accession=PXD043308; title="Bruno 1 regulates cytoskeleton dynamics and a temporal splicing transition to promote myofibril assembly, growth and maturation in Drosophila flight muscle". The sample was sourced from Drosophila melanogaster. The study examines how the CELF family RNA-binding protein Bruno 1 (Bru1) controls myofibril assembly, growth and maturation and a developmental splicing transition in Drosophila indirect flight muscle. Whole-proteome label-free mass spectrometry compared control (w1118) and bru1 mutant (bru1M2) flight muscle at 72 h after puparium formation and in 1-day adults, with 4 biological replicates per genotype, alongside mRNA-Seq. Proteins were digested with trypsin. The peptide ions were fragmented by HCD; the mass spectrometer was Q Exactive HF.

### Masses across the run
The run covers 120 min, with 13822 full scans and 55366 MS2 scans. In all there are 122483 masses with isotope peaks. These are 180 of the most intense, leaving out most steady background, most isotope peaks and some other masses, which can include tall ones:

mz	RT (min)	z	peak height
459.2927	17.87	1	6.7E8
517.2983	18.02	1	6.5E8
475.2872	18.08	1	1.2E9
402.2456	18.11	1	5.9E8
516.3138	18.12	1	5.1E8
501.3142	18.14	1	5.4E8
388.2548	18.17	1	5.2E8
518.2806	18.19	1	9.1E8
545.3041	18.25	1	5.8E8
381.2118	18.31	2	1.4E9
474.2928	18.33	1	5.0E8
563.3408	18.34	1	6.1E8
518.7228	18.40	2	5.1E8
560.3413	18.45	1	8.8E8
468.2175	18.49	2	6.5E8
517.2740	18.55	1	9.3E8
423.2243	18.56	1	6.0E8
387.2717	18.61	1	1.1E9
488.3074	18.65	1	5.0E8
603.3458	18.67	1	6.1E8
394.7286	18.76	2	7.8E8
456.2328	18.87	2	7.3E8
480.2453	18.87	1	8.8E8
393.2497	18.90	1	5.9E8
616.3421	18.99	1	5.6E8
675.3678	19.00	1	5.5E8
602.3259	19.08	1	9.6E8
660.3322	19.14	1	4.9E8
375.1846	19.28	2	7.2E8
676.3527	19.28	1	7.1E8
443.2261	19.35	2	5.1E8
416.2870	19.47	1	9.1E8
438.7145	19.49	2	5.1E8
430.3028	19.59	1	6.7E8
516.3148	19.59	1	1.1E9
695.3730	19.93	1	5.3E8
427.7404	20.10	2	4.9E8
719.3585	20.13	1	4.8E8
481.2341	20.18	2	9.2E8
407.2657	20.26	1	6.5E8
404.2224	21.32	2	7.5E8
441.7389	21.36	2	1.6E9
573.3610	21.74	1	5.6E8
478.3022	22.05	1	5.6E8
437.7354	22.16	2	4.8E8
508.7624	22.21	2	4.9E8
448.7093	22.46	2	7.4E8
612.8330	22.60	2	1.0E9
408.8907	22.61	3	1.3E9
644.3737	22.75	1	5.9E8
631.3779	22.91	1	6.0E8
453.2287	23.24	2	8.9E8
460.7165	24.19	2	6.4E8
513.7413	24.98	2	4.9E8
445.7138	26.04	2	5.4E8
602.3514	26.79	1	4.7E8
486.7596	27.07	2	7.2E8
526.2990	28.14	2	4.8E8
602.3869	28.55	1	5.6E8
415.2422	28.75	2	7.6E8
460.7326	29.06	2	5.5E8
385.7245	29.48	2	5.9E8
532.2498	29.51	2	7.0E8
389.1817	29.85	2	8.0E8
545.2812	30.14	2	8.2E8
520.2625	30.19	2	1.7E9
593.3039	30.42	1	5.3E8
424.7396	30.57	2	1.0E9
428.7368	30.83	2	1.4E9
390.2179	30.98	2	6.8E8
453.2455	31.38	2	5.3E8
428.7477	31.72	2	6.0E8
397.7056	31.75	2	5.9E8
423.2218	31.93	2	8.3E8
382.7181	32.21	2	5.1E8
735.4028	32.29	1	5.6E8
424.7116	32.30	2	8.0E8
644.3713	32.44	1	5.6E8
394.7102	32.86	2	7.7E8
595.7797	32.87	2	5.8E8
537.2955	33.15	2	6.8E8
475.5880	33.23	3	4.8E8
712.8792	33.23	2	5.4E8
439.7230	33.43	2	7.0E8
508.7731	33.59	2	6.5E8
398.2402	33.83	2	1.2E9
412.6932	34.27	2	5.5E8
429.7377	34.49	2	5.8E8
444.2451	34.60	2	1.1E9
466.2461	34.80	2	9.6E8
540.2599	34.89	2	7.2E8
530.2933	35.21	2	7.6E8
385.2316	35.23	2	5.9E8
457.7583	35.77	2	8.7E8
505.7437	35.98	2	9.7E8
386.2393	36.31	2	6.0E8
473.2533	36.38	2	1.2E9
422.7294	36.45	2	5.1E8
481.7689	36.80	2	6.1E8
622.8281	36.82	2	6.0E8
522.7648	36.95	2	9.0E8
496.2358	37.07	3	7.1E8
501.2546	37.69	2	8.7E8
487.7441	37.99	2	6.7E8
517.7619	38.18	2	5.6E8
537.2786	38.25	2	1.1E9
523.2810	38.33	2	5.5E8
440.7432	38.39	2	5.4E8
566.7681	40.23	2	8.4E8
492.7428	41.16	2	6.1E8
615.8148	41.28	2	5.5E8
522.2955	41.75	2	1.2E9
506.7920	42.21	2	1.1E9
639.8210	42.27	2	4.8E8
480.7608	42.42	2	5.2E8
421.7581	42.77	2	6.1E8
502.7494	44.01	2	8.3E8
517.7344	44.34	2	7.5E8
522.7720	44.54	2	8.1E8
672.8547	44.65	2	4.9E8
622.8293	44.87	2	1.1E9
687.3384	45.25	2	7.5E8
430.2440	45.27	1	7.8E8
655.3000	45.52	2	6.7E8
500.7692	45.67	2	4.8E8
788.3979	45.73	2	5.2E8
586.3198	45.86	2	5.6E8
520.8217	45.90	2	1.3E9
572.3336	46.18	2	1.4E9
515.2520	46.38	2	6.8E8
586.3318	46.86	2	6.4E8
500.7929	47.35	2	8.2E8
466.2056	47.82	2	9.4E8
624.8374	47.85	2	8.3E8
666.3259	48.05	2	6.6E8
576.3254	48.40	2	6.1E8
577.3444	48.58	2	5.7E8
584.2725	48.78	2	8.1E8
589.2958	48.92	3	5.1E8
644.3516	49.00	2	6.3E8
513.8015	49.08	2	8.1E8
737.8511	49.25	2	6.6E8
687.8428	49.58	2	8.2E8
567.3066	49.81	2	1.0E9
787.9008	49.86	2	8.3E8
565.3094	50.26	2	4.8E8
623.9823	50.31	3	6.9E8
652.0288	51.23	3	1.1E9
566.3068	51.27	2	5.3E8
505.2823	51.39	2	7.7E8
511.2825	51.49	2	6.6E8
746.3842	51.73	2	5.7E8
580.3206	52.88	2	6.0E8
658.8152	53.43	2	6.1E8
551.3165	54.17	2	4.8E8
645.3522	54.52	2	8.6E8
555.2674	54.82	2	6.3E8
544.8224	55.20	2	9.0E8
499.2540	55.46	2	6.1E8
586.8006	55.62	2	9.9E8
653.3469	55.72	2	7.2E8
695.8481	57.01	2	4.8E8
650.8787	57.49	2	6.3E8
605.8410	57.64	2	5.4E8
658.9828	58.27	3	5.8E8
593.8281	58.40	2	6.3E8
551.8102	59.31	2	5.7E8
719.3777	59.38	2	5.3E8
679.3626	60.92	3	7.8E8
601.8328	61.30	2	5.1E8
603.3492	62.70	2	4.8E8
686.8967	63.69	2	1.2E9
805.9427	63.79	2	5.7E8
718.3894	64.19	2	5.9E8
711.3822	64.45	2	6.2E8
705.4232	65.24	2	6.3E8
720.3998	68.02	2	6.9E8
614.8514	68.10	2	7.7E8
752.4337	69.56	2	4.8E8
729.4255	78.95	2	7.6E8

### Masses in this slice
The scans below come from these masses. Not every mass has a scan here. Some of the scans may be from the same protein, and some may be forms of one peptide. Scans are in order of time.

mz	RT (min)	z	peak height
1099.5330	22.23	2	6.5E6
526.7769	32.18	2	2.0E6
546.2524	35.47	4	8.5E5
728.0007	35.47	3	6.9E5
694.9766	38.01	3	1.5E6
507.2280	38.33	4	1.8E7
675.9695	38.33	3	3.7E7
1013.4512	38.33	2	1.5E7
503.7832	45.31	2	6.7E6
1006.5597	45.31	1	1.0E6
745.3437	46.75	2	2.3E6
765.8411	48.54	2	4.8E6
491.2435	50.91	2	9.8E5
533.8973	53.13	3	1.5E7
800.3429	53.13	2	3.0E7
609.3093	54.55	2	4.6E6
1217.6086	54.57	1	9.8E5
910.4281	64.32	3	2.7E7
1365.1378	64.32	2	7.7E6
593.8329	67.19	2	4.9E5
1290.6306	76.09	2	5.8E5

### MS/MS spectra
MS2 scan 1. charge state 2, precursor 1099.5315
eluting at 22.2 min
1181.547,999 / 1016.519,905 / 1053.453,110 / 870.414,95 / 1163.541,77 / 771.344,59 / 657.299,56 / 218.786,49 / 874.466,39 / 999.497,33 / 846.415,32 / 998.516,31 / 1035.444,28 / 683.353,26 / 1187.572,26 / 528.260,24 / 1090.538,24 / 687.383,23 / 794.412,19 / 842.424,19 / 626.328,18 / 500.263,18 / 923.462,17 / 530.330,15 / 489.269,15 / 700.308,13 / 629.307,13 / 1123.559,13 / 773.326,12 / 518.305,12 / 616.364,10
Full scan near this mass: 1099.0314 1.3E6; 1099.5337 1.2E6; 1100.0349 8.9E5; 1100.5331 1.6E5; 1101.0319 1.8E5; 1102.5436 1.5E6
Best candidate: unknown

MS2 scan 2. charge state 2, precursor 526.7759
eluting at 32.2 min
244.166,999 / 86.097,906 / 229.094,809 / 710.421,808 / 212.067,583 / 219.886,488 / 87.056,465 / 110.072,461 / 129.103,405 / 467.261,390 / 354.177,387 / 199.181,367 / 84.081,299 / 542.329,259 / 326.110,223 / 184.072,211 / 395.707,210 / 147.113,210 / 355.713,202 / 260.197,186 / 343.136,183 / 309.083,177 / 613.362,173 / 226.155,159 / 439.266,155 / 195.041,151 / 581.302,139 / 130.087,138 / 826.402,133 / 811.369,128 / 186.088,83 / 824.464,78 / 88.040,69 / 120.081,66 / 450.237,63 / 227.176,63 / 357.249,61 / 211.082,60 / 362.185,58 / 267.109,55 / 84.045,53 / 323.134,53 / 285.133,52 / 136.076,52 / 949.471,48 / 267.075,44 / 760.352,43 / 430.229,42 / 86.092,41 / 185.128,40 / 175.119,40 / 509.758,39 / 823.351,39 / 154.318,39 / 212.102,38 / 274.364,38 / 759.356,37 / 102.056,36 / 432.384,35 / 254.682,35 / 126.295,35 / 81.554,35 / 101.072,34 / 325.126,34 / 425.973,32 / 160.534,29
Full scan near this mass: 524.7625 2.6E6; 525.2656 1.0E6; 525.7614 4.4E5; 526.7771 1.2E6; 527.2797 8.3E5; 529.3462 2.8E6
Best candidate: NNNPAGQIPK
Reliability: confident
Annotation:
m/z 147.11: y1
m/z 244.17: y2
m/z 357.25: y3
m/z 542.33: y5
m/z 613.36: y6
m/z 710.42: y7
m/z 355.71: y7(2+)
m/z 824.46: y8
m/z 229.09: b2
m/z 343.14: b3
m/z 129.10: y1-18
m/z 130.09: y1-17
m/z 226.16: y2-18
m/z 211.08: b2-18
m/z 212.07: b2-17
m/z 325.13: b3-18
m/z 326.11: b3-17
m/z 87.06: a1
m/z 186.09: internal GQ
m/z 212.10: internal NP
m/z 354.18: internal PAGQ
m/z 467.26: internal PAGQI
m/z 84.05: imm Q-17
m/z 84.08: imm K-17
m/z 86.10: imm L/I
m/z 101.07: imm Q

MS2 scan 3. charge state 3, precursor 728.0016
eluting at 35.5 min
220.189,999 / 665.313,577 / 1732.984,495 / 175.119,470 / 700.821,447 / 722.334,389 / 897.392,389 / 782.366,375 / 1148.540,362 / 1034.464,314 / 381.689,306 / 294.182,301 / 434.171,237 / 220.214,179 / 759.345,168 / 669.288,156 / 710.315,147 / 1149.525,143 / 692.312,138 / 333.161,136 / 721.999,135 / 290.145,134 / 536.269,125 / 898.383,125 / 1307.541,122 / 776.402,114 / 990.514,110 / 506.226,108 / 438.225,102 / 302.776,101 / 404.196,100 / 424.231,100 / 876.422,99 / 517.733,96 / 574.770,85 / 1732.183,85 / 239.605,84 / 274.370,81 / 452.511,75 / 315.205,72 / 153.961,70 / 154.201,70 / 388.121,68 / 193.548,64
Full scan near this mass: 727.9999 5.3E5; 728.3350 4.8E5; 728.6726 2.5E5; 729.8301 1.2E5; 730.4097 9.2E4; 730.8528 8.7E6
Best candidate: RNQHEPISADHDLYSEDR
Reliability: confident
Annotation:
m/z 175.12: y1
m/z 290.15: y2
m/z 506.23: y4
m/z 669.29: y5
m/z 782.37: y6
m/z 897.39: y7
m/z 1034.46: y8
m/z 517.73: y8(2+)
m/z 1307.54: y11
m/z 759.35: y13(2+)
m/z 536.27: b4
m/z 665.31: b5
m/z 333.16: b5(2+)
m/z 381.69: b6(2+)
m/z 438.23: b7(2+)
m/z 1148.54: b10
m/z 574.77: b10(2+)
m/z 700.82: b12(2+)
m/z 692.31: b12-17(2+)
m/z 722.00: p-18(3+)
m/z 722.33: p-17(3+)

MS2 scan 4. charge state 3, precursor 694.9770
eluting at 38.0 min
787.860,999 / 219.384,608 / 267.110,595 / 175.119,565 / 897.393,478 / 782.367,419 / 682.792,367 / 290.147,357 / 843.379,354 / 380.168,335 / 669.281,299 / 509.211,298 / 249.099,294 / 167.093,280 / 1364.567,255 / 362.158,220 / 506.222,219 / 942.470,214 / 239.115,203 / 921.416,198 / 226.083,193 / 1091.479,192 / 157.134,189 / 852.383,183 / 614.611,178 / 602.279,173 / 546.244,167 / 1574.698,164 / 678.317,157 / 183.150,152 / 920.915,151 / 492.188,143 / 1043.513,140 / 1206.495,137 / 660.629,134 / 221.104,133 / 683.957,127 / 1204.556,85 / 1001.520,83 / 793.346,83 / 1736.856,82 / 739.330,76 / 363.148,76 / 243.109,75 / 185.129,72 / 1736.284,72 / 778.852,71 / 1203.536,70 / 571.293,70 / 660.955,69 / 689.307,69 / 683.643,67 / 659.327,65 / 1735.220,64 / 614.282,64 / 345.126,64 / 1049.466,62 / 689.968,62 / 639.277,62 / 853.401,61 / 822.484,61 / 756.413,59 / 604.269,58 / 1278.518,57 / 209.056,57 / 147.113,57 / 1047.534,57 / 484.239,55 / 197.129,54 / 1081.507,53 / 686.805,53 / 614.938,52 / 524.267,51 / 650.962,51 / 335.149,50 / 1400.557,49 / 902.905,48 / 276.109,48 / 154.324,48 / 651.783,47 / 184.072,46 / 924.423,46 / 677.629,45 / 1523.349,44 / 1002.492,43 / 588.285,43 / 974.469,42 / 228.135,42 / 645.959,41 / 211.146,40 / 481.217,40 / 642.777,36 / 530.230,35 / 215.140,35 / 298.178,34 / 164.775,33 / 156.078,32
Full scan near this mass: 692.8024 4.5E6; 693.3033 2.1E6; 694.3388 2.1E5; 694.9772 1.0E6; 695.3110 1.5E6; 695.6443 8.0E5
Compared with scan 3, the neutral mass is about 99.07 Da lighter. Recurring here: scan 3's y1, y2, y4, y5, y6 and y7.
Best candidate: NQHEPISADH[+57.0215]DLYSEDR
Reliability: leaning
Annotation:
m/z 175.12: y1
m/z 290.15: y2
m/z 506.22: y4
m/z 669.28: y5
m/z 335.15: y5(2+)
m/z 782.37: y6
m/z 897.39: y7
m/z 1091.48: y8
m/z 546.24: y8(2+)
m/z 1206.50: y9
m/z 639.28: y10(2+)
m/z 1364.57: y11
m/z 682.79: y11(2+)
m/z 739.33: y12(2+)
m/z 1574.70: y13
m/z 787.86: y13(2+)
m/z 852.38: y14(2+)
m/z 920.92: y15(2+)
m/z 243.11: b2
m/z 380.17: b3
m/z 509.21: b4
m/z 778.85: y13-18(2+)
m/z 843.38: y14-18(2+)
m/z 226.08: b2-17
m/z 362.16: b3-18
m/z 363.15: b3-17
m/z 492.19: b4-17
m/z 642.78: b11-17(2+)
m/z 481.22: a4
m/z 689.31: p-17(3+)
m/z 183.15: internal PI-28
m/z 211.15: internal PI
m/z 239.12: internal HE-28
m/z 249.10: internal HE-18
m/z 267.11: internal HE
m/z 298.18: internal PIS
m/z 484.24: internal PISAD
m/z 678.32: internal PISADH[+57.0215]
m/z 921.42: y15(2+)+i

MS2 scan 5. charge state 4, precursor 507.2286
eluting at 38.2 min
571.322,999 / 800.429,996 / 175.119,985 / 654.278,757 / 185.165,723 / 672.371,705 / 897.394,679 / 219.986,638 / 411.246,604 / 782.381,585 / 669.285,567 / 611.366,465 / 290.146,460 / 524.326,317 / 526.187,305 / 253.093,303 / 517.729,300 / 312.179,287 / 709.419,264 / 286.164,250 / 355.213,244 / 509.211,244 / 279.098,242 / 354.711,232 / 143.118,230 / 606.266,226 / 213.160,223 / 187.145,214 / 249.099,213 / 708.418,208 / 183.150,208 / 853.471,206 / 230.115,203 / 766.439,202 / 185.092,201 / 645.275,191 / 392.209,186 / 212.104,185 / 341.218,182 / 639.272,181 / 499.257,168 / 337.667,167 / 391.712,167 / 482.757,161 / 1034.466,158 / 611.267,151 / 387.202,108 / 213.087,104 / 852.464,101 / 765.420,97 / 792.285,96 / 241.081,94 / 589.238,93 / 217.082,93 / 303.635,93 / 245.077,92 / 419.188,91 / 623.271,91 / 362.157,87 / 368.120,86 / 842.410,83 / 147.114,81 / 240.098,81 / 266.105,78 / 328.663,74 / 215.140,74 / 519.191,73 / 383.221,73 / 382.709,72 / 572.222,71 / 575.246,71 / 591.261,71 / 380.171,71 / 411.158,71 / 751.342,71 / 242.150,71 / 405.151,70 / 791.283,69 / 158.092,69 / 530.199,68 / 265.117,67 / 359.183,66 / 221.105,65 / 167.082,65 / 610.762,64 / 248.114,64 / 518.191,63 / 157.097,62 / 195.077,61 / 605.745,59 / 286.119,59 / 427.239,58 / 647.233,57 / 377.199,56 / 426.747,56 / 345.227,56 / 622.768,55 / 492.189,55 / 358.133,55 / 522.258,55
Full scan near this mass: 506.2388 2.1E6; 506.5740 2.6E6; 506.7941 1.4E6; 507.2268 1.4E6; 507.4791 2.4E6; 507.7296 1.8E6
Compared with scan 3, the neutral mass is about 156.10 Da lighter. The peaks in common include that scan's y1, y2, y5, y7, y8 and y8(2+). Moved by the same mass, divided by the ion's charge: scan 3's b4 to 380.17 (b3 here), b5 to 509.21 (b4 here), b6(2+) to 303.64 (b5(2+) here), b12(2+) to 622.77 (b11(2+) here).
Best candidate: NQHEPISADHDLYSEDR
Reliability: confident
Annotation:
m/z 175.12: y1
m/z 290.15: y2
m/z 419.19: y3
m/z 669.29: y5
m/z 897.39: y7
m/z 1034.47: y8
m/z 517.73: y8(2+)
m/z 575.25: y9(2+)
m/z 610.76: y10(2+)
m/z 654.28: y11(2+)
m/z 380.17: b3
m/z 509.21: b4
m/z 606.27: b5
m/z 303.64: b5(2+)
m/z 622.77: b11(2+)
m/z 158.09: y1-17
m/z 645.28: y11-18(2+)
m/z 362.16: b3-18
m/z 492.19: b4-17
m/z 589.24: b5-17
m/z 368.12: internal DHD
Apparently also in the isolation window: VLQTPEVAR (2+), giving b2 213.16, b3 341.22, y3 345.23, y5 571.32, y6 672.37, y7 800.43

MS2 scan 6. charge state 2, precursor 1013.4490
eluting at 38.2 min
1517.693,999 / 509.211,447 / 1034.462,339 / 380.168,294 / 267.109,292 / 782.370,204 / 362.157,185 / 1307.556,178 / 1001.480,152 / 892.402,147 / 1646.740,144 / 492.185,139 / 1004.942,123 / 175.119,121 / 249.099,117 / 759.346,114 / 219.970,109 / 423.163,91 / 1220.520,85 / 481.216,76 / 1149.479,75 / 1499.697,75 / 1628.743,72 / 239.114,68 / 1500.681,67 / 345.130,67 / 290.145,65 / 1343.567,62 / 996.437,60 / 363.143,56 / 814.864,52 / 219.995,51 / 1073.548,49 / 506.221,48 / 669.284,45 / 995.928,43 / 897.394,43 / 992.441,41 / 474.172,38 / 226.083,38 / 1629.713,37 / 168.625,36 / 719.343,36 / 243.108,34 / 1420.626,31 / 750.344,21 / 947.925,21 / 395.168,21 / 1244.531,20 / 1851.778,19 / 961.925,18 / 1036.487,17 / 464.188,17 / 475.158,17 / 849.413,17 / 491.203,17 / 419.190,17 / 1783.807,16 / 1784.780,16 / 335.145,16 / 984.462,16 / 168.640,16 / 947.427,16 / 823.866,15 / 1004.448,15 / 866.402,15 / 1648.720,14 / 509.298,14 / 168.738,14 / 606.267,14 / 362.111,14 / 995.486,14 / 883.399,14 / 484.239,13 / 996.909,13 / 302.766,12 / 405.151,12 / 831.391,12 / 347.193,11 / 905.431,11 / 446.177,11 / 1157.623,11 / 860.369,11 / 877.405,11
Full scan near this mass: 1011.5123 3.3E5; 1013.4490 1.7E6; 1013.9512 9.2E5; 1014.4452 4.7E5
Same neutral mass as scan 5, in a different charge state and at about the same time. The peaks in common include that scan's b4, b5, y1, y2, y3, y5, y7 and y8.
Best candidate: NQHEPISADHDLYSEDR
Reliability: confident
Annotation:
m/z 175.12: y1
m/z 290.15: y2
m/z 419.19: y3
m/z 506.22: y4
m/z 669.28: y5
m/z 782.37: y6
m/z 897.39: y7
m/z 1034.46: y8
m/z 1149.48: y9
m/z 1220.52: y10
m/z 1307.56: y11
m/z 1420.63: y12
m/z 1517.69: y13
m/z 759.35: y13(2+)
m/z 1646.74: y14
m/z 823.87: y14(2+)
m/z 1783.81: y15
m/z 892.40: y15(2+)
m/z 243.11: b2
m/z 380.17: b3
m/z 509.21: b4
m/z 606.27: b5
m/z 719.34: b6
m/z 877.41: b8
m/z 992.44: b9
m/z 1244.53: b11
m/z 1851.78: b16
m/z 1499.70: y13-18
m/z 1500.68: y13-17
m/z 750.34: y13-18(2+)
m/z 1628.74: y14-18
m/z 1629.71: y14-17
m/z 814.86: y14-18(2+)
m/z 883.40: y15-18(2+)
m/z 947.43: y16-18(2+)
m/z 947.93: y16-17(2+)
m/z 226.08: b2-17
m/z 362.16: b3-18
m/z 363.14: b3-17
m/z 491.20: b4-18
m/z 492.19: b4-17
m/z 860.37: b15-17(2+)
m/z 481.22: a4
m/z 1004.45: p-18(2+)
m/z 1004.94: p-17(2+)
m/z 239.11: internal HE-28
m/z 249.10: internal HE-18
m/z 267.11: internal HE
m/z 395.17: internal QHE
m/z 484.24: internal PISAD

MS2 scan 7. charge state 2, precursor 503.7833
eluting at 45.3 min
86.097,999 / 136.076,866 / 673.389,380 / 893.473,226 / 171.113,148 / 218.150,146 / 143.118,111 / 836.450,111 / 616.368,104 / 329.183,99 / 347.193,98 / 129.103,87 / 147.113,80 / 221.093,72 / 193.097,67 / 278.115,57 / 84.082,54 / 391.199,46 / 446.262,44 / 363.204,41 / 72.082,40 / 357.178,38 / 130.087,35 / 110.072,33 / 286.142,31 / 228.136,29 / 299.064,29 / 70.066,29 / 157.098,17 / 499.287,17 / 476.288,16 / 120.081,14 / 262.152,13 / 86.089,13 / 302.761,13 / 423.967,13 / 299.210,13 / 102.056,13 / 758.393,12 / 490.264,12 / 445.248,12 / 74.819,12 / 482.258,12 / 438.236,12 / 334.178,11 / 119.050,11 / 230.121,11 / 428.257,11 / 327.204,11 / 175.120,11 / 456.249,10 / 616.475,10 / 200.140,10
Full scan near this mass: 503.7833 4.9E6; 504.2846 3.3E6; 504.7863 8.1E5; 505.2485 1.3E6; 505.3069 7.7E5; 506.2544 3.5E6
Best candidate: LGYGLGVEAK
Reliability: confident
Annotation:
m/z 147.11: y1
m/z 218.15: y2
m/z 347.19: y3
m/z 446.26: y4
m/z 616.37: y6
m/z 673.39: y7
m/z 836.45: y8
m/z 893.47: y9
m/z 171.11: b2
m/z 334.18: b3
m/z 391.20: b4
m/z 129.10: y1-18
m/z 130.09: y1-17
m/z 200.14: y2-18
m/z 329.18: y3-18
m/z 438.24: y9-18(2+)
m/z 143.12: a2
m/z 363.20: a4
m/z 157.10: internal GV
m/z 193.10: internal GY-28
m/z 221.09: internal GY
m/z 228.14: internal GLG
m/z 278.12: internal GYG
m/z 286.14: internal GVE
m/z 327.20: internal GLGV
m/z 357.18: internal GVEA
m/z 72.08: imm V
m/z 84.08: imm K-17
m/z 86.10: imm L/I
m/z 102.06: imm E
m/z 136.08: imm Y

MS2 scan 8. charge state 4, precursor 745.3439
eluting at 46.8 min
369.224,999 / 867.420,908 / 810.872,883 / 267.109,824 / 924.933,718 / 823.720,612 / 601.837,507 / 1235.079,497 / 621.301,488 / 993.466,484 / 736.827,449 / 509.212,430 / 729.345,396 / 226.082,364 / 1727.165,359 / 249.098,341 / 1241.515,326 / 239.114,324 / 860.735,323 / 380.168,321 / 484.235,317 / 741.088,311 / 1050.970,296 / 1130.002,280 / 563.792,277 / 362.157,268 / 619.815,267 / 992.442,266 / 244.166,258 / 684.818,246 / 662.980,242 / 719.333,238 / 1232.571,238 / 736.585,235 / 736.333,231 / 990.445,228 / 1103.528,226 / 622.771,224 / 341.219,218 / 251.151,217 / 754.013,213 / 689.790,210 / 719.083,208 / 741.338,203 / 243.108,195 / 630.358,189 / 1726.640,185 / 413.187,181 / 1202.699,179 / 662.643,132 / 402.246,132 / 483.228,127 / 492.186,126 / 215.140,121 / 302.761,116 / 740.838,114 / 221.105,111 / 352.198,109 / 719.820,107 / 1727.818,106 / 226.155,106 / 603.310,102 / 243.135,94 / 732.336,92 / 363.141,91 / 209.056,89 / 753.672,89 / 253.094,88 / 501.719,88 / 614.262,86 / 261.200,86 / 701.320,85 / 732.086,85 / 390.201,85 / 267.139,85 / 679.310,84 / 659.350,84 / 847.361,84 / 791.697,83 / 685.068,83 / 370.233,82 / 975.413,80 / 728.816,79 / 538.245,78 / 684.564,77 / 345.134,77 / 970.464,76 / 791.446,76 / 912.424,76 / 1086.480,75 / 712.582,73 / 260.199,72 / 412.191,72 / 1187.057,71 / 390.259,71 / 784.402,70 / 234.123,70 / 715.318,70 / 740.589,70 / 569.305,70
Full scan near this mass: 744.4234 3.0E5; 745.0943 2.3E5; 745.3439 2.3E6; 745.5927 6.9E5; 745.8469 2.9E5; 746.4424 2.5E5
Best candidate: NQHEPISADHDLYSEDRWSQAEPPR as its M+1 isotope
Reliability: confident
Annotation:
m/z 369.22: y3
m/z 569.31: y5
m/z 784.40: y7
m/z 970.46: y8
m/z 563.79: y9(2+)
m/z 621.30: y10(2+)
m/z 729.35: y12(2+)
m/z 810.87: y13(2+)
m/z 867.42: y14(2+)
m/z 924.93: y15(2+)
m/z 993.47: y16(2+)
m/z 662.64: y16(3+)
m/z 1050.97: y17(2+)
m/z 1086.48: y18(2+)
m/z 1130.00: y19(2+)
m/z 753.67: y19(3+)
m/z 1235.08: y21(2+)
m/z 823.72: y21(3+)
m/z 912.42: y23(3+)
m/z 684.56: y23(4+)
m/z 243.11: b2
m/z 380.17: b3
m/z 509.21: b4
m/z 719.33: b6
m/z 992.44: b9
m/z 622.77: b11(2+)
m/z 679.31: b12(2+)
m/z 352.20: y3-17
m/z 226.08: b2-17
m/z 362.16: b3-18
m/z 363.14: b3-17
m/z 492.19: b4-17
m/z 975.41: b9-17
m/z 614.26: b11-17(2+)
m/z 740.59: p-18(4+)
m/z 740.84: p-17(4+)
m/z 239.11: internal HE-28
m/z 249.10: internal HE-18
m/z 253.09: internal DH
m/z 267.11: internal HE
m/z 662.98: y16(3+)+i
m/z 684.82: y23(4+)+i
m/z 685.07: y23(4+)+2i
m/z 741.09: p-17(4+)+i
m/z 741.34: p-17(4+)+2i
m/z 754.01: y19(3+)+i

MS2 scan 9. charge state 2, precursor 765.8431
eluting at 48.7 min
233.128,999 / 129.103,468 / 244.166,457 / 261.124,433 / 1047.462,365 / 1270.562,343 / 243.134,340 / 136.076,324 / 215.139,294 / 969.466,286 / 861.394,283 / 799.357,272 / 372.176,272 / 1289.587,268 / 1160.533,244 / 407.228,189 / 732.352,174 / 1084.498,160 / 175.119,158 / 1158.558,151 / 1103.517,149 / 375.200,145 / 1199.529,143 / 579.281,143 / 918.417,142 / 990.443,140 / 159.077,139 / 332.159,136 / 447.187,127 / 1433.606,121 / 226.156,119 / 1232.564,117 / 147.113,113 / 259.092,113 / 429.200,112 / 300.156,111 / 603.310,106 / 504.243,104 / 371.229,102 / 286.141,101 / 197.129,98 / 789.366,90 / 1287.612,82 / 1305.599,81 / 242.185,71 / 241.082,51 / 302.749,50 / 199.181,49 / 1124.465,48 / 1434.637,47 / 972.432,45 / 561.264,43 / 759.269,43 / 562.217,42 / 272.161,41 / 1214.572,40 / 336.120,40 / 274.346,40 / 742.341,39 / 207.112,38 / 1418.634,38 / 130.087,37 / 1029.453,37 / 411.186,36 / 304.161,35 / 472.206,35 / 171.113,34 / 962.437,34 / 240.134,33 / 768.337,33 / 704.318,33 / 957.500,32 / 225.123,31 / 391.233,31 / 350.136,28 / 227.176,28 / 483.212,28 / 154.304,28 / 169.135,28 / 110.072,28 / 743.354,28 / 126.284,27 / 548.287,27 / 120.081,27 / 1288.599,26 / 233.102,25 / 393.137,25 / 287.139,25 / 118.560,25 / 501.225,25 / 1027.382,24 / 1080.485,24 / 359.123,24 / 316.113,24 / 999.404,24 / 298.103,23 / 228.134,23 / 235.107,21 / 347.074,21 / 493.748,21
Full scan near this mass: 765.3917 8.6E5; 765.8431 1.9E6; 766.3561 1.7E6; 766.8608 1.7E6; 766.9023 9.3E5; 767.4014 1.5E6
Best candidate: PYADDGLGYGDYPK
Reliability: confident
Annotation:
m/z 147.11: y1
m/z 244.17: y2
m/z 407.23: y3
m/z 579.28: y5
m/z 742.34: y6
m/z 799.36: y7
m/z 969.47: y9
m/z 1084.50: y10
m/z 1199.53: y11
m/z 1270.56: y12
m/z 1433.61: y13
m/z 261.12: b2
m/z 332.16: b3
m/z 447.19: b4
m/z 562.22: b5
m/z 1124.47: b11
m/z 129.10: y1-18
m/z 130.09: y1-17
m/z 226.16: y2-18
m/z 504.24: y4-18
m/z 561.26: y5-18
m/z 233.13: a2
m/z 304.16: a3
m/z 171.11: internal GL
m/z 207.11: internal YA-28
m/z 228.13: internal GLG
m/z 235.11: internal YA
m/z 286.14: internal DGL
m/z 336.12: internal YGD
m/z 350.14: internal YAD
m/z 136.08: imm Y

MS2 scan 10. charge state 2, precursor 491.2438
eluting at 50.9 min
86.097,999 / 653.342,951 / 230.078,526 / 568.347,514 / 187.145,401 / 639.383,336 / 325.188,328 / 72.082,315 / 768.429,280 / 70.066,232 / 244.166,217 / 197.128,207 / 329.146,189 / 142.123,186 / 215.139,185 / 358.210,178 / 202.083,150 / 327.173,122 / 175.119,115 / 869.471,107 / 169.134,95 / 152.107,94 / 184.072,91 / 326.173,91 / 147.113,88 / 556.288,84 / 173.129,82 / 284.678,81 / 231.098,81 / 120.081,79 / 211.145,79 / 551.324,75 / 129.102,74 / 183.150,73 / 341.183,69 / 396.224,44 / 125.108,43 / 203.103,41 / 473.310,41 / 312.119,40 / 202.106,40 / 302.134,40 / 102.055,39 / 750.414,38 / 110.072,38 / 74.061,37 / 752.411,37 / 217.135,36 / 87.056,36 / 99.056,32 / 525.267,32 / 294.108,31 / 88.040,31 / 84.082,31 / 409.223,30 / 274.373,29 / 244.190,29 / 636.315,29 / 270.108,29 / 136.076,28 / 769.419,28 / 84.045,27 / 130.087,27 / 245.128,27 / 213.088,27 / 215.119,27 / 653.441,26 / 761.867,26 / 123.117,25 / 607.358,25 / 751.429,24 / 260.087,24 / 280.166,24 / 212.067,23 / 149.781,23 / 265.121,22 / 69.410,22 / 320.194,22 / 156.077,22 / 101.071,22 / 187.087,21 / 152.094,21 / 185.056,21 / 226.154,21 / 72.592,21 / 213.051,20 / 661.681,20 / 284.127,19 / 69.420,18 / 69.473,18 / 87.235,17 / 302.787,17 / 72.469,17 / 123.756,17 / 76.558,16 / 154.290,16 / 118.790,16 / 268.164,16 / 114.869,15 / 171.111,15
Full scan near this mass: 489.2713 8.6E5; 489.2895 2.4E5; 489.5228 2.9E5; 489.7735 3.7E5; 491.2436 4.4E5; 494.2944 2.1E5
Best candidate: NDVPFSFR
Reliability: confident
Annotation:
m/z 175.12: y1
m/z 409.22: y3
m/z 556.29: y4
m/z 653.34: y5
m/z 327.17: y5(2+)
m/z 752.41: y6
m/z 230.08: b2
m/z 329.15: b3
m/z 636.32: y5-17
m/z 212.07: b2-18
m/z 213.05: b2-17
m/z 312.12: b3-17
m/z 87.06: a1
m/z 202.08: a2
m/z 70.07: imm P
m/z 72.08: imm V
m/z 88.04: imm D
m/z 120.08: imm F

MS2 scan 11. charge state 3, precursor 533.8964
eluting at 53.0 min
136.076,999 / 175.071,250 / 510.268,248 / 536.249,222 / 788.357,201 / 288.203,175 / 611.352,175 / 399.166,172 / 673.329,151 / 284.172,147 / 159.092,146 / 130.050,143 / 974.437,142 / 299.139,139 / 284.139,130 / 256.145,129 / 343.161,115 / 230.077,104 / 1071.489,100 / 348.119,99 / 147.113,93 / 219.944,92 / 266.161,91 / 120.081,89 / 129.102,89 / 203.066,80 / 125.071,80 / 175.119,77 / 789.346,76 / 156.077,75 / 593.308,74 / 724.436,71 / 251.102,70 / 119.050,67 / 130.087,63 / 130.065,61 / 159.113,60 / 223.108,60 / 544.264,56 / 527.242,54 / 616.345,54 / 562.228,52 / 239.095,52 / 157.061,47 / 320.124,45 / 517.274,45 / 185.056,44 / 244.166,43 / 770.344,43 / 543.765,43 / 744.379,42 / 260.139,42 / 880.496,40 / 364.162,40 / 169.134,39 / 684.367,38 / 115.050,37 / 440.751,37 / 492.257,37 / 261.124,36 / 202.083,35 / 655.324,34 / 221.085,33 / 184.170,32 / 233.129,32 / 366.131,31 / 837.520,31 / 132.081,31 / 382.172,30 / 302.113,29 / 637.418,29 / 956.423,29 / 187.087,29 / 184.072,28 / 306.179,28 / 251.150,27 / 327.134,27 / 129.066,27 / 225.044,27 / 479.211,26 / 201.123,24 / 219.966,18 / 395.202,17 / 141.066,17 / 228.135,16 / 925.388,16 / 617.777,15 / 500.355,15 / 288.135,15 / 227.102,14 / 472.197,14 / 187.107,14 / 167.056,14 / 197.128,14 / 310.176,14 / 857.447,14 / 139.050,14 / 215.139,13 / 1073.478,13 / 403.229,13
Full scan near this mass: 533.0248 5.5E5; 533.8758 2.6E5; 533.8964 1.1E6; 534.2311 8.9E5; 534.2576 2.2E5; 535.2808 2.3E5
Best candidate: DSYYPWDYPEHK
Reliability: confident
Annotation:
m/z 147.11: y1
m/z 284.17: y2
m/z 510.27: y4
m/z 673.33: y5
m/z 788.36: y6
m/z 974.44: y7
m/z 1071.49: y8
m/z 536.25: y8(2+)
m/z 617.78: y9(2+)
m/z 203.07: b2
m/z 366.13: b3
m/z 129.10: y1-18
m/z 130.09: y1-17
m/z 266.16: y2-18
m/z 395.20: y3-18
m/z 492.26: y4-18
m/z 655.32: y5-18
m/z 770.34: y6-18
m/z 956.42: y7-18
m/z 479.21: y7-17(2+)
m/z 527.24: y8-18(2+)
m/z 185.06: b2-18
m/z 348.12: b3-18
m/z 175.07: a2
m/z 223.11: internal SY-28
m/z 227.10: internal PE
m/z 233.13: internal YP-28
m/z 251.10: internal SY
m/z 256.15: internal PW-28
m/z 261.12: internal YP
m/z 284.14: internal PW
m/z 299.14: internal YY-28
m/z 302.11: internal WD
m/z 327.13: internal YY
m/z 364.16: internal PEH
m/z 399.17: internal PWD
m/z 562.23: internal YPWD
m/z 136.08: imm Y
m/z 159.09: imm W

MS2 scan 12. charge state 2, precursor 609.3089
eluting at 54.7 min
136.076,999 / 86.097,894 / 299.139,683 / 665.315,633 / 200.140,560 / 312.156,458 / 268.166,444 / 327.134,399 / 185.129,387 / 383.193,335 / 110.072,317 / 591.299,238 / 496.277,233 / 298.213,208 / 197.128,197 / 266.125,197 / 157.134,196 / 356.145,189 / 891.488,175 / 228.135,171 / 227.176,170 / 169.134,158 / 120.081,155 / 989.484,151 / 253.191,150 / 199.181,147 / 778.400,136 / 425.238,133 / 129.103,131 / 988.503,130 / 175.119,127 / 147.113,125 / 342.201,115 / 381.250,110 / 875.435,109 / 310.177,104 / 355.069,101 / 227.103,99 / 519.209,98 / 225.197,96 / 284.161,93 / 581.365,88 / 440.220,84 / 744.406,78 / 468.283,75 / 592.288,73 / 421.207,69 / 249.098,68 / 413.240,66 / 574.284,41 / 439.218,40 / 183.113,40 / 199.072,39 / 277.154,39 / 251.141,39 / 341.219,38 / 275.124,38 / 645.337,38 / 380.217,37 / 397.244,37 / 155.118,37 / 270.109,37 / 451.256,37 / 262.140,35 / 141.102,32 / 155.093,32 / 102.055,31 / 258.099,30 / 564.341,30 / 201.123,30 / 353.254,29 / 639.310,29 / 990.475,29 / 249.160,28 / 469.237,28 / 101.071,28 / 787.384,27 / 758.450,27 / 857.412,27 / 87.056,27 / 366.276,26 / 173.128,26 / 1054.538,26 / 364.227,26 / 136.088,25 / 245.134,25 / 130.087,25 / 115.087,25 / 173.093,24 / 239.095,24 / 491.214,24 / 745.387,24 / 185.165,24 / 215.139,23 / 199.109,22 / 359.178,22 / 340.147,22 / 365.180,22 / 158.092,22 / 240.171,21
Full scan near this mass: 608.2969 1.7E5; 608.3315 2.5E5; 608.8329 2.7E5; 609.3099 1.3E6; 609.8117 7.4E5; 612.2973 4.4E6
Best candidate: YYLLPEEYK
Reliability: confident
Annotation:
m/z 147.11: y1
m/z 310.18: y2
m/z 439.22: y3
m/z 665.32: y5
m/z 778.40: y6
m/z 891.49: y7
m/z 1054.54: y8
m/z 327.13: b2
m/z 440.22: b3
m/z 129.10: y1-18
m/z 130.09: y1-17
m/z 421.21: y3-18
m/z 299.14: a2
m/z 356.15: internal PEE
m/z 519.21: internal PEEY
m/z 86.10: imm L/I
m/z 102.06: imm E
m/z 136.08: imm Y

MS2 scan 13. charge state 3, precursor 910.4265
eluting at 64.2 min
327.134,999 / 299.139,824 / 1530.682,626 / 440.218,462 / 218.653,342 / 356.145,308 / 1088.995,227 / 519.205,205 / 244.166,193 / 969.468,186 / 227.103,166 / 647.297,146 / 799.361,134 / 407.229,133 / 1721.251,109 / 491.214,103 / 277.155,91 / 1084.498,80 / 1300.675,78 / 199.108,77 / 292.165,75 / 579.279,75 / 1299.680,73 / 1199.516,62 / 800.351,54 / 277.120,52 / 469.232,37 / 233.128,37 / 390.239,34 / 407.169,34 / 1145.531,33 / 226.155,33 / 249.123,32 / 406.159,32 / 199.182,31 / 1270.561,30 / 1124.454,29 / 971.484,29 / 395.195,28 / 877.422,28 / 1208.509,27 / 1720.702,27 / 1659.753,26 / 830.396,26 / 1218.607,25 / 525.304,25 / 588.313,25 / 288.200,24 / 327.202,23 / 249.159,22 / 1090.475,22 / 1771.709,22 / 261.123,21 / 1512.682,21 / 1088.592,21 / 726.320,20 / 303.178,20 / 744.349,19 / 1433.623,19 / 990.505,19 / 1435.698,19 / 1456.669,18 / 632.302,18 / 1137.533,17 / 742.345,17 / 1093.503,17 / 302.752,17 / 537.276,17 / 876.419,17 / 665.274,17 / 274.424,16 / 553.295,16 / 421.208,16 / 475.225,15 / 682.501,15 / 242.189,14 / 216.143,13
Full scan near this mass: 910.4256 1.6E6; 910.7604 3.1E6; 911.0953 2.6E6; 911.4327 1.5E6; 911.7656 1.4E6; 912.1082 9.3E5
Against scan 9, this peptide measures about 1198.59 Da heavier. Shared peaks include scan 9's y5, y6, y7, y9, y10, y11, y12 and y13.
Best candidate: YYLLPEEYKPYADDGLGYGDYPK
Reliability: confident
Annotation:
m/z 244.17: y2
m/z 407.23: y3
m/z 579.28: y5
m/z 742.35: y6
m/z 799.36: y7
m/z 969.47: y9
m/z 1084.50: y10
m/z 1199.52: y11
m/z 1270.56: y12
m/z 1433.62: y13
m/z 1530.68: y14
m/z 1089.00: y19(2+)
m/z 1145.53: y20(2+)
m/z 327.13: b2
m/z 440.22: b3
m/z 226.16: y2-18
m/z 299.14: a2
m/z 199.11: internal PE-28
m/z 227.10: internal PE
m/z 233.13: internal PY-28
m/z 249.16: internal YL-28
m/z 261.12: internal PY
m/z 277.16: internal YL
m/z 292.17: internal YK
m/z 356.15: internal PEE
m/z 390.24: internal YLL
m/z 421.21: internal EYK
m/z 469.23: internal LPEE
m/z 519.21: internal PEEY

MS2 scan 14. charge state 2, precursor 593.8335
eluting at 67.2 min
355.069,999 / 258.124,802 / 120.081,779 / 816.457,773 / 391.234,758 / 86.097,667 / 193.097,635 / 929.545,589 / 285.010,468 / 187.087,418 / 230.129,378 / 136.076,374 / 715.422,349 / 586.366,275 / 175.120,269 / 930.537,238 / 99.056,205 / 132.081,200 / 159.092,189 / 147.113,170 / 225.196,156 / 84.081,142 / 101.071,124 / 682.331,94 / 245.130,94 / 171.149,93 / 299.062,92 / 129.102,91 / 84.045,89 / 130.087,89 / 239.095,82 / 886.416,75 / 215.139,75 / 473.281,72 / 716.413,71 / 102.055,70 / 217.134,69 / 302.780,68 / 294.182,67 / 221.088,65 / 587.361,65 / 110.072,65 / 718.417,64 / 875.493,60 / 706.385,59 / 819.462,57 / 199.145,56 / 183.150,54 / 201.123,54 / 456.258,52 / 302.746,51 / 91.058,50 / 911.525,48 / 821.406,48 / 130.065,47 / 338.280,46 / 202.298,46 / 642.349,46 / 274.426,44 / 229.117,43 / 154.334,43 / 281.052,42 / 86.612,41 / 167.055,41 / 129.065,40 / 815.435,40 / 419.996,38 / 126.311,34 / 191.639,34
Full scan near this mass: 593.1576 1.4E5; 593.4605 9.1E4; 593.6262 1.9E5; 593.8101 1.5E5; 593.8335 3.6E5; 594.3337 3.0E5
Best candidate: AWLTELANLR
Reliability: confident
Annotation:
m/z 175.12: y1
m/z 473.28: y4
m/z 586.37: y5
m/z 715.42: y6
m/z 816.46: y7
m/z 929.55: y8
m/z 258.12: b2
m/z 456.26: y4-17
m/z 911.53: y8-18
m/z 230.13: a2
m/z 84.05: imm E-18
m/z 86.10: imm L/I
m/z 102.06: imm E
m/z 159.09: imm W

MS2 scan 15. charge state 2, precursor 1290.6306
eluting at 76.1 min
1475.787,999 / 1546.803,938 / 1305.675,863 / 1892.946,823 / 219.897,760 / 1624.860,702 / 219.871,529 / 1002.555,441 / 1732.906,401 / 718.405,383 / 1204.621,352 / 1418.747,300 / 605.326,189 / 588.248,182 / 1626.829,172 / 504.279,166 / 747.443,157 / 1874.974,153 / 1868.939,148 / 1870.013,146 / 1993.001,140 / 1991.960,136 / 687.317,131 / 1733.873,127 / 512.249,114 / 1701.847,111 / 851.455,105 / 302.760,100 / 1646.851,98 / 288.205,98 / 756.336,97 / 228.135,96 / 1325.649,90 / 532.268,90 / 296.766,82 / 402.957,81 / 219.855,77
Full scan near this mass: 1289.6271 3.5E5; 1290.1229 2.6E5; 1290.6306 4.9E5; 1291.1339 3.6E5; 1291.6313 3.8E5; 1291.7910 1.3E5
Best candidate: LNDNMVC[+57.0215]SVAGITSDANVLTSELR as its M+1 isotope
Reliability: confident
Annotation:
m/z 288.21: y2
m/z 504.28: y4
m/z 605.33: y5
m/z 718.41: y6
m/z 1002.56: y9
m/z 1204.62: y11
m/z 1305.68: y12
m/z 1418.75: y13
m/z 1475.79: y14
m/z 1546.80: y15
m/z 1732.91: y17
m/z 1892.95: y18
m/z 228.14: b2
m/z 588.25: b5
m/z 687.32: b6

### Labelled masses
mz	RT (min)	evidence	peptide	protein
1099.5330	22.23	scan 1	not assigned	-
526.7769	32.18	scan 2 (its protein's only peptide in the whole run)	NNNPAGQIPK	mrva (rests on one peptide)
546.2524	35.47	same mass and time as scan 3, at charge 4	RNQHEPISADHDLYSEDR	RE31024p (C7LAB3)
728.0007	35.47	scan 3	RNQHEPISADHDLYSEDR	RE31024p (C7LAB3)
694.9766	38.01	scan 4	NQHEPISADH[+57.0215]DLYSEDR (uncertain)	RE31024p (C7LAB3), if the peptide is right
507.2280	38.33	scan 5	NQHEPISADHDLYSEDR	RE31024p (C7LAB3)
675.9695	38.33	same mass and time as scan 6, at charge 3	NQHEPISADHDLYSEDR	RE31024p (C7LAB3)
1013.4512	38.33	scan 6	NQHEPISADHDLYSEDR	RE31024p (C7LAB3)
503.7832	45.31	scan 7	LGYGLGVEAK	RE31024p (C7LAB3)
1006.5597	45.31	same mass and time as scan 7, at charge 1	LGYGLGVEAK	RE31024p (C7LAB3)
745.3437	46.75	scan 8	NQHEPISADHDLYSEDRWSQAEPPR as its M+1 isotope	RE31024p (C7LAB3)
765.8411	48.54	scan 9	PYADDGLGYGDYPK	RE31024p (C7LAB3)
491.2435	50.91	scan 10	NDVPFSFR	DPCoAC
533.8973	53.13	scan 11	DSYYPWDYPEHK	RE31024p (C7LAB3)
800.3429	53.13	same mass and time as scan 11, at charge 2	DSYYPWDYPEHK	RE31024p (C7LAB3)
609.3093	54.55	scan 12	YYLLPEEYK	RE31024p (C7LAB3)
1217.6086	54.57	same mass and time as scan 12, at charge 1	YYLLPEEYK	RE31024p (C7LAB3)
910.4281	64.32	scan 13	YYLLPEEYKPYADDGLGYGDYPK	RE31024p (C7LAB3)
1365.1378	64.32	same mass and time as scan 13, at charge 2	YYLLPEEYKPYADDGLGYGDYPK	RE31024p (C7LAB3)
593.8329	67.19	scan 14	AWLTELANLR	DPCoAC
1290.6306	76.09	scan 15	LNDNMVC[+57.0215]SVAGITSDANVLTSELR as its M+1 isotope	Prosalpha3

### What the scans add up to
- Scans 3, 5, 6, 7, 8, 9, 11, 12 and 13: 8 peptides of RE31024p (CG3192-RB, C7LAB3). These scans cover residues 74-144 of its 194 residues. Scan 4 may belong here too.
- Scans 10 and 14: 2 peptides of Mitochondrial coenzyme A transporter SLC25A42 (DPCoAC, Q9VDL7). These scans cover residues 104-111 and 352-361 of its 365 residues.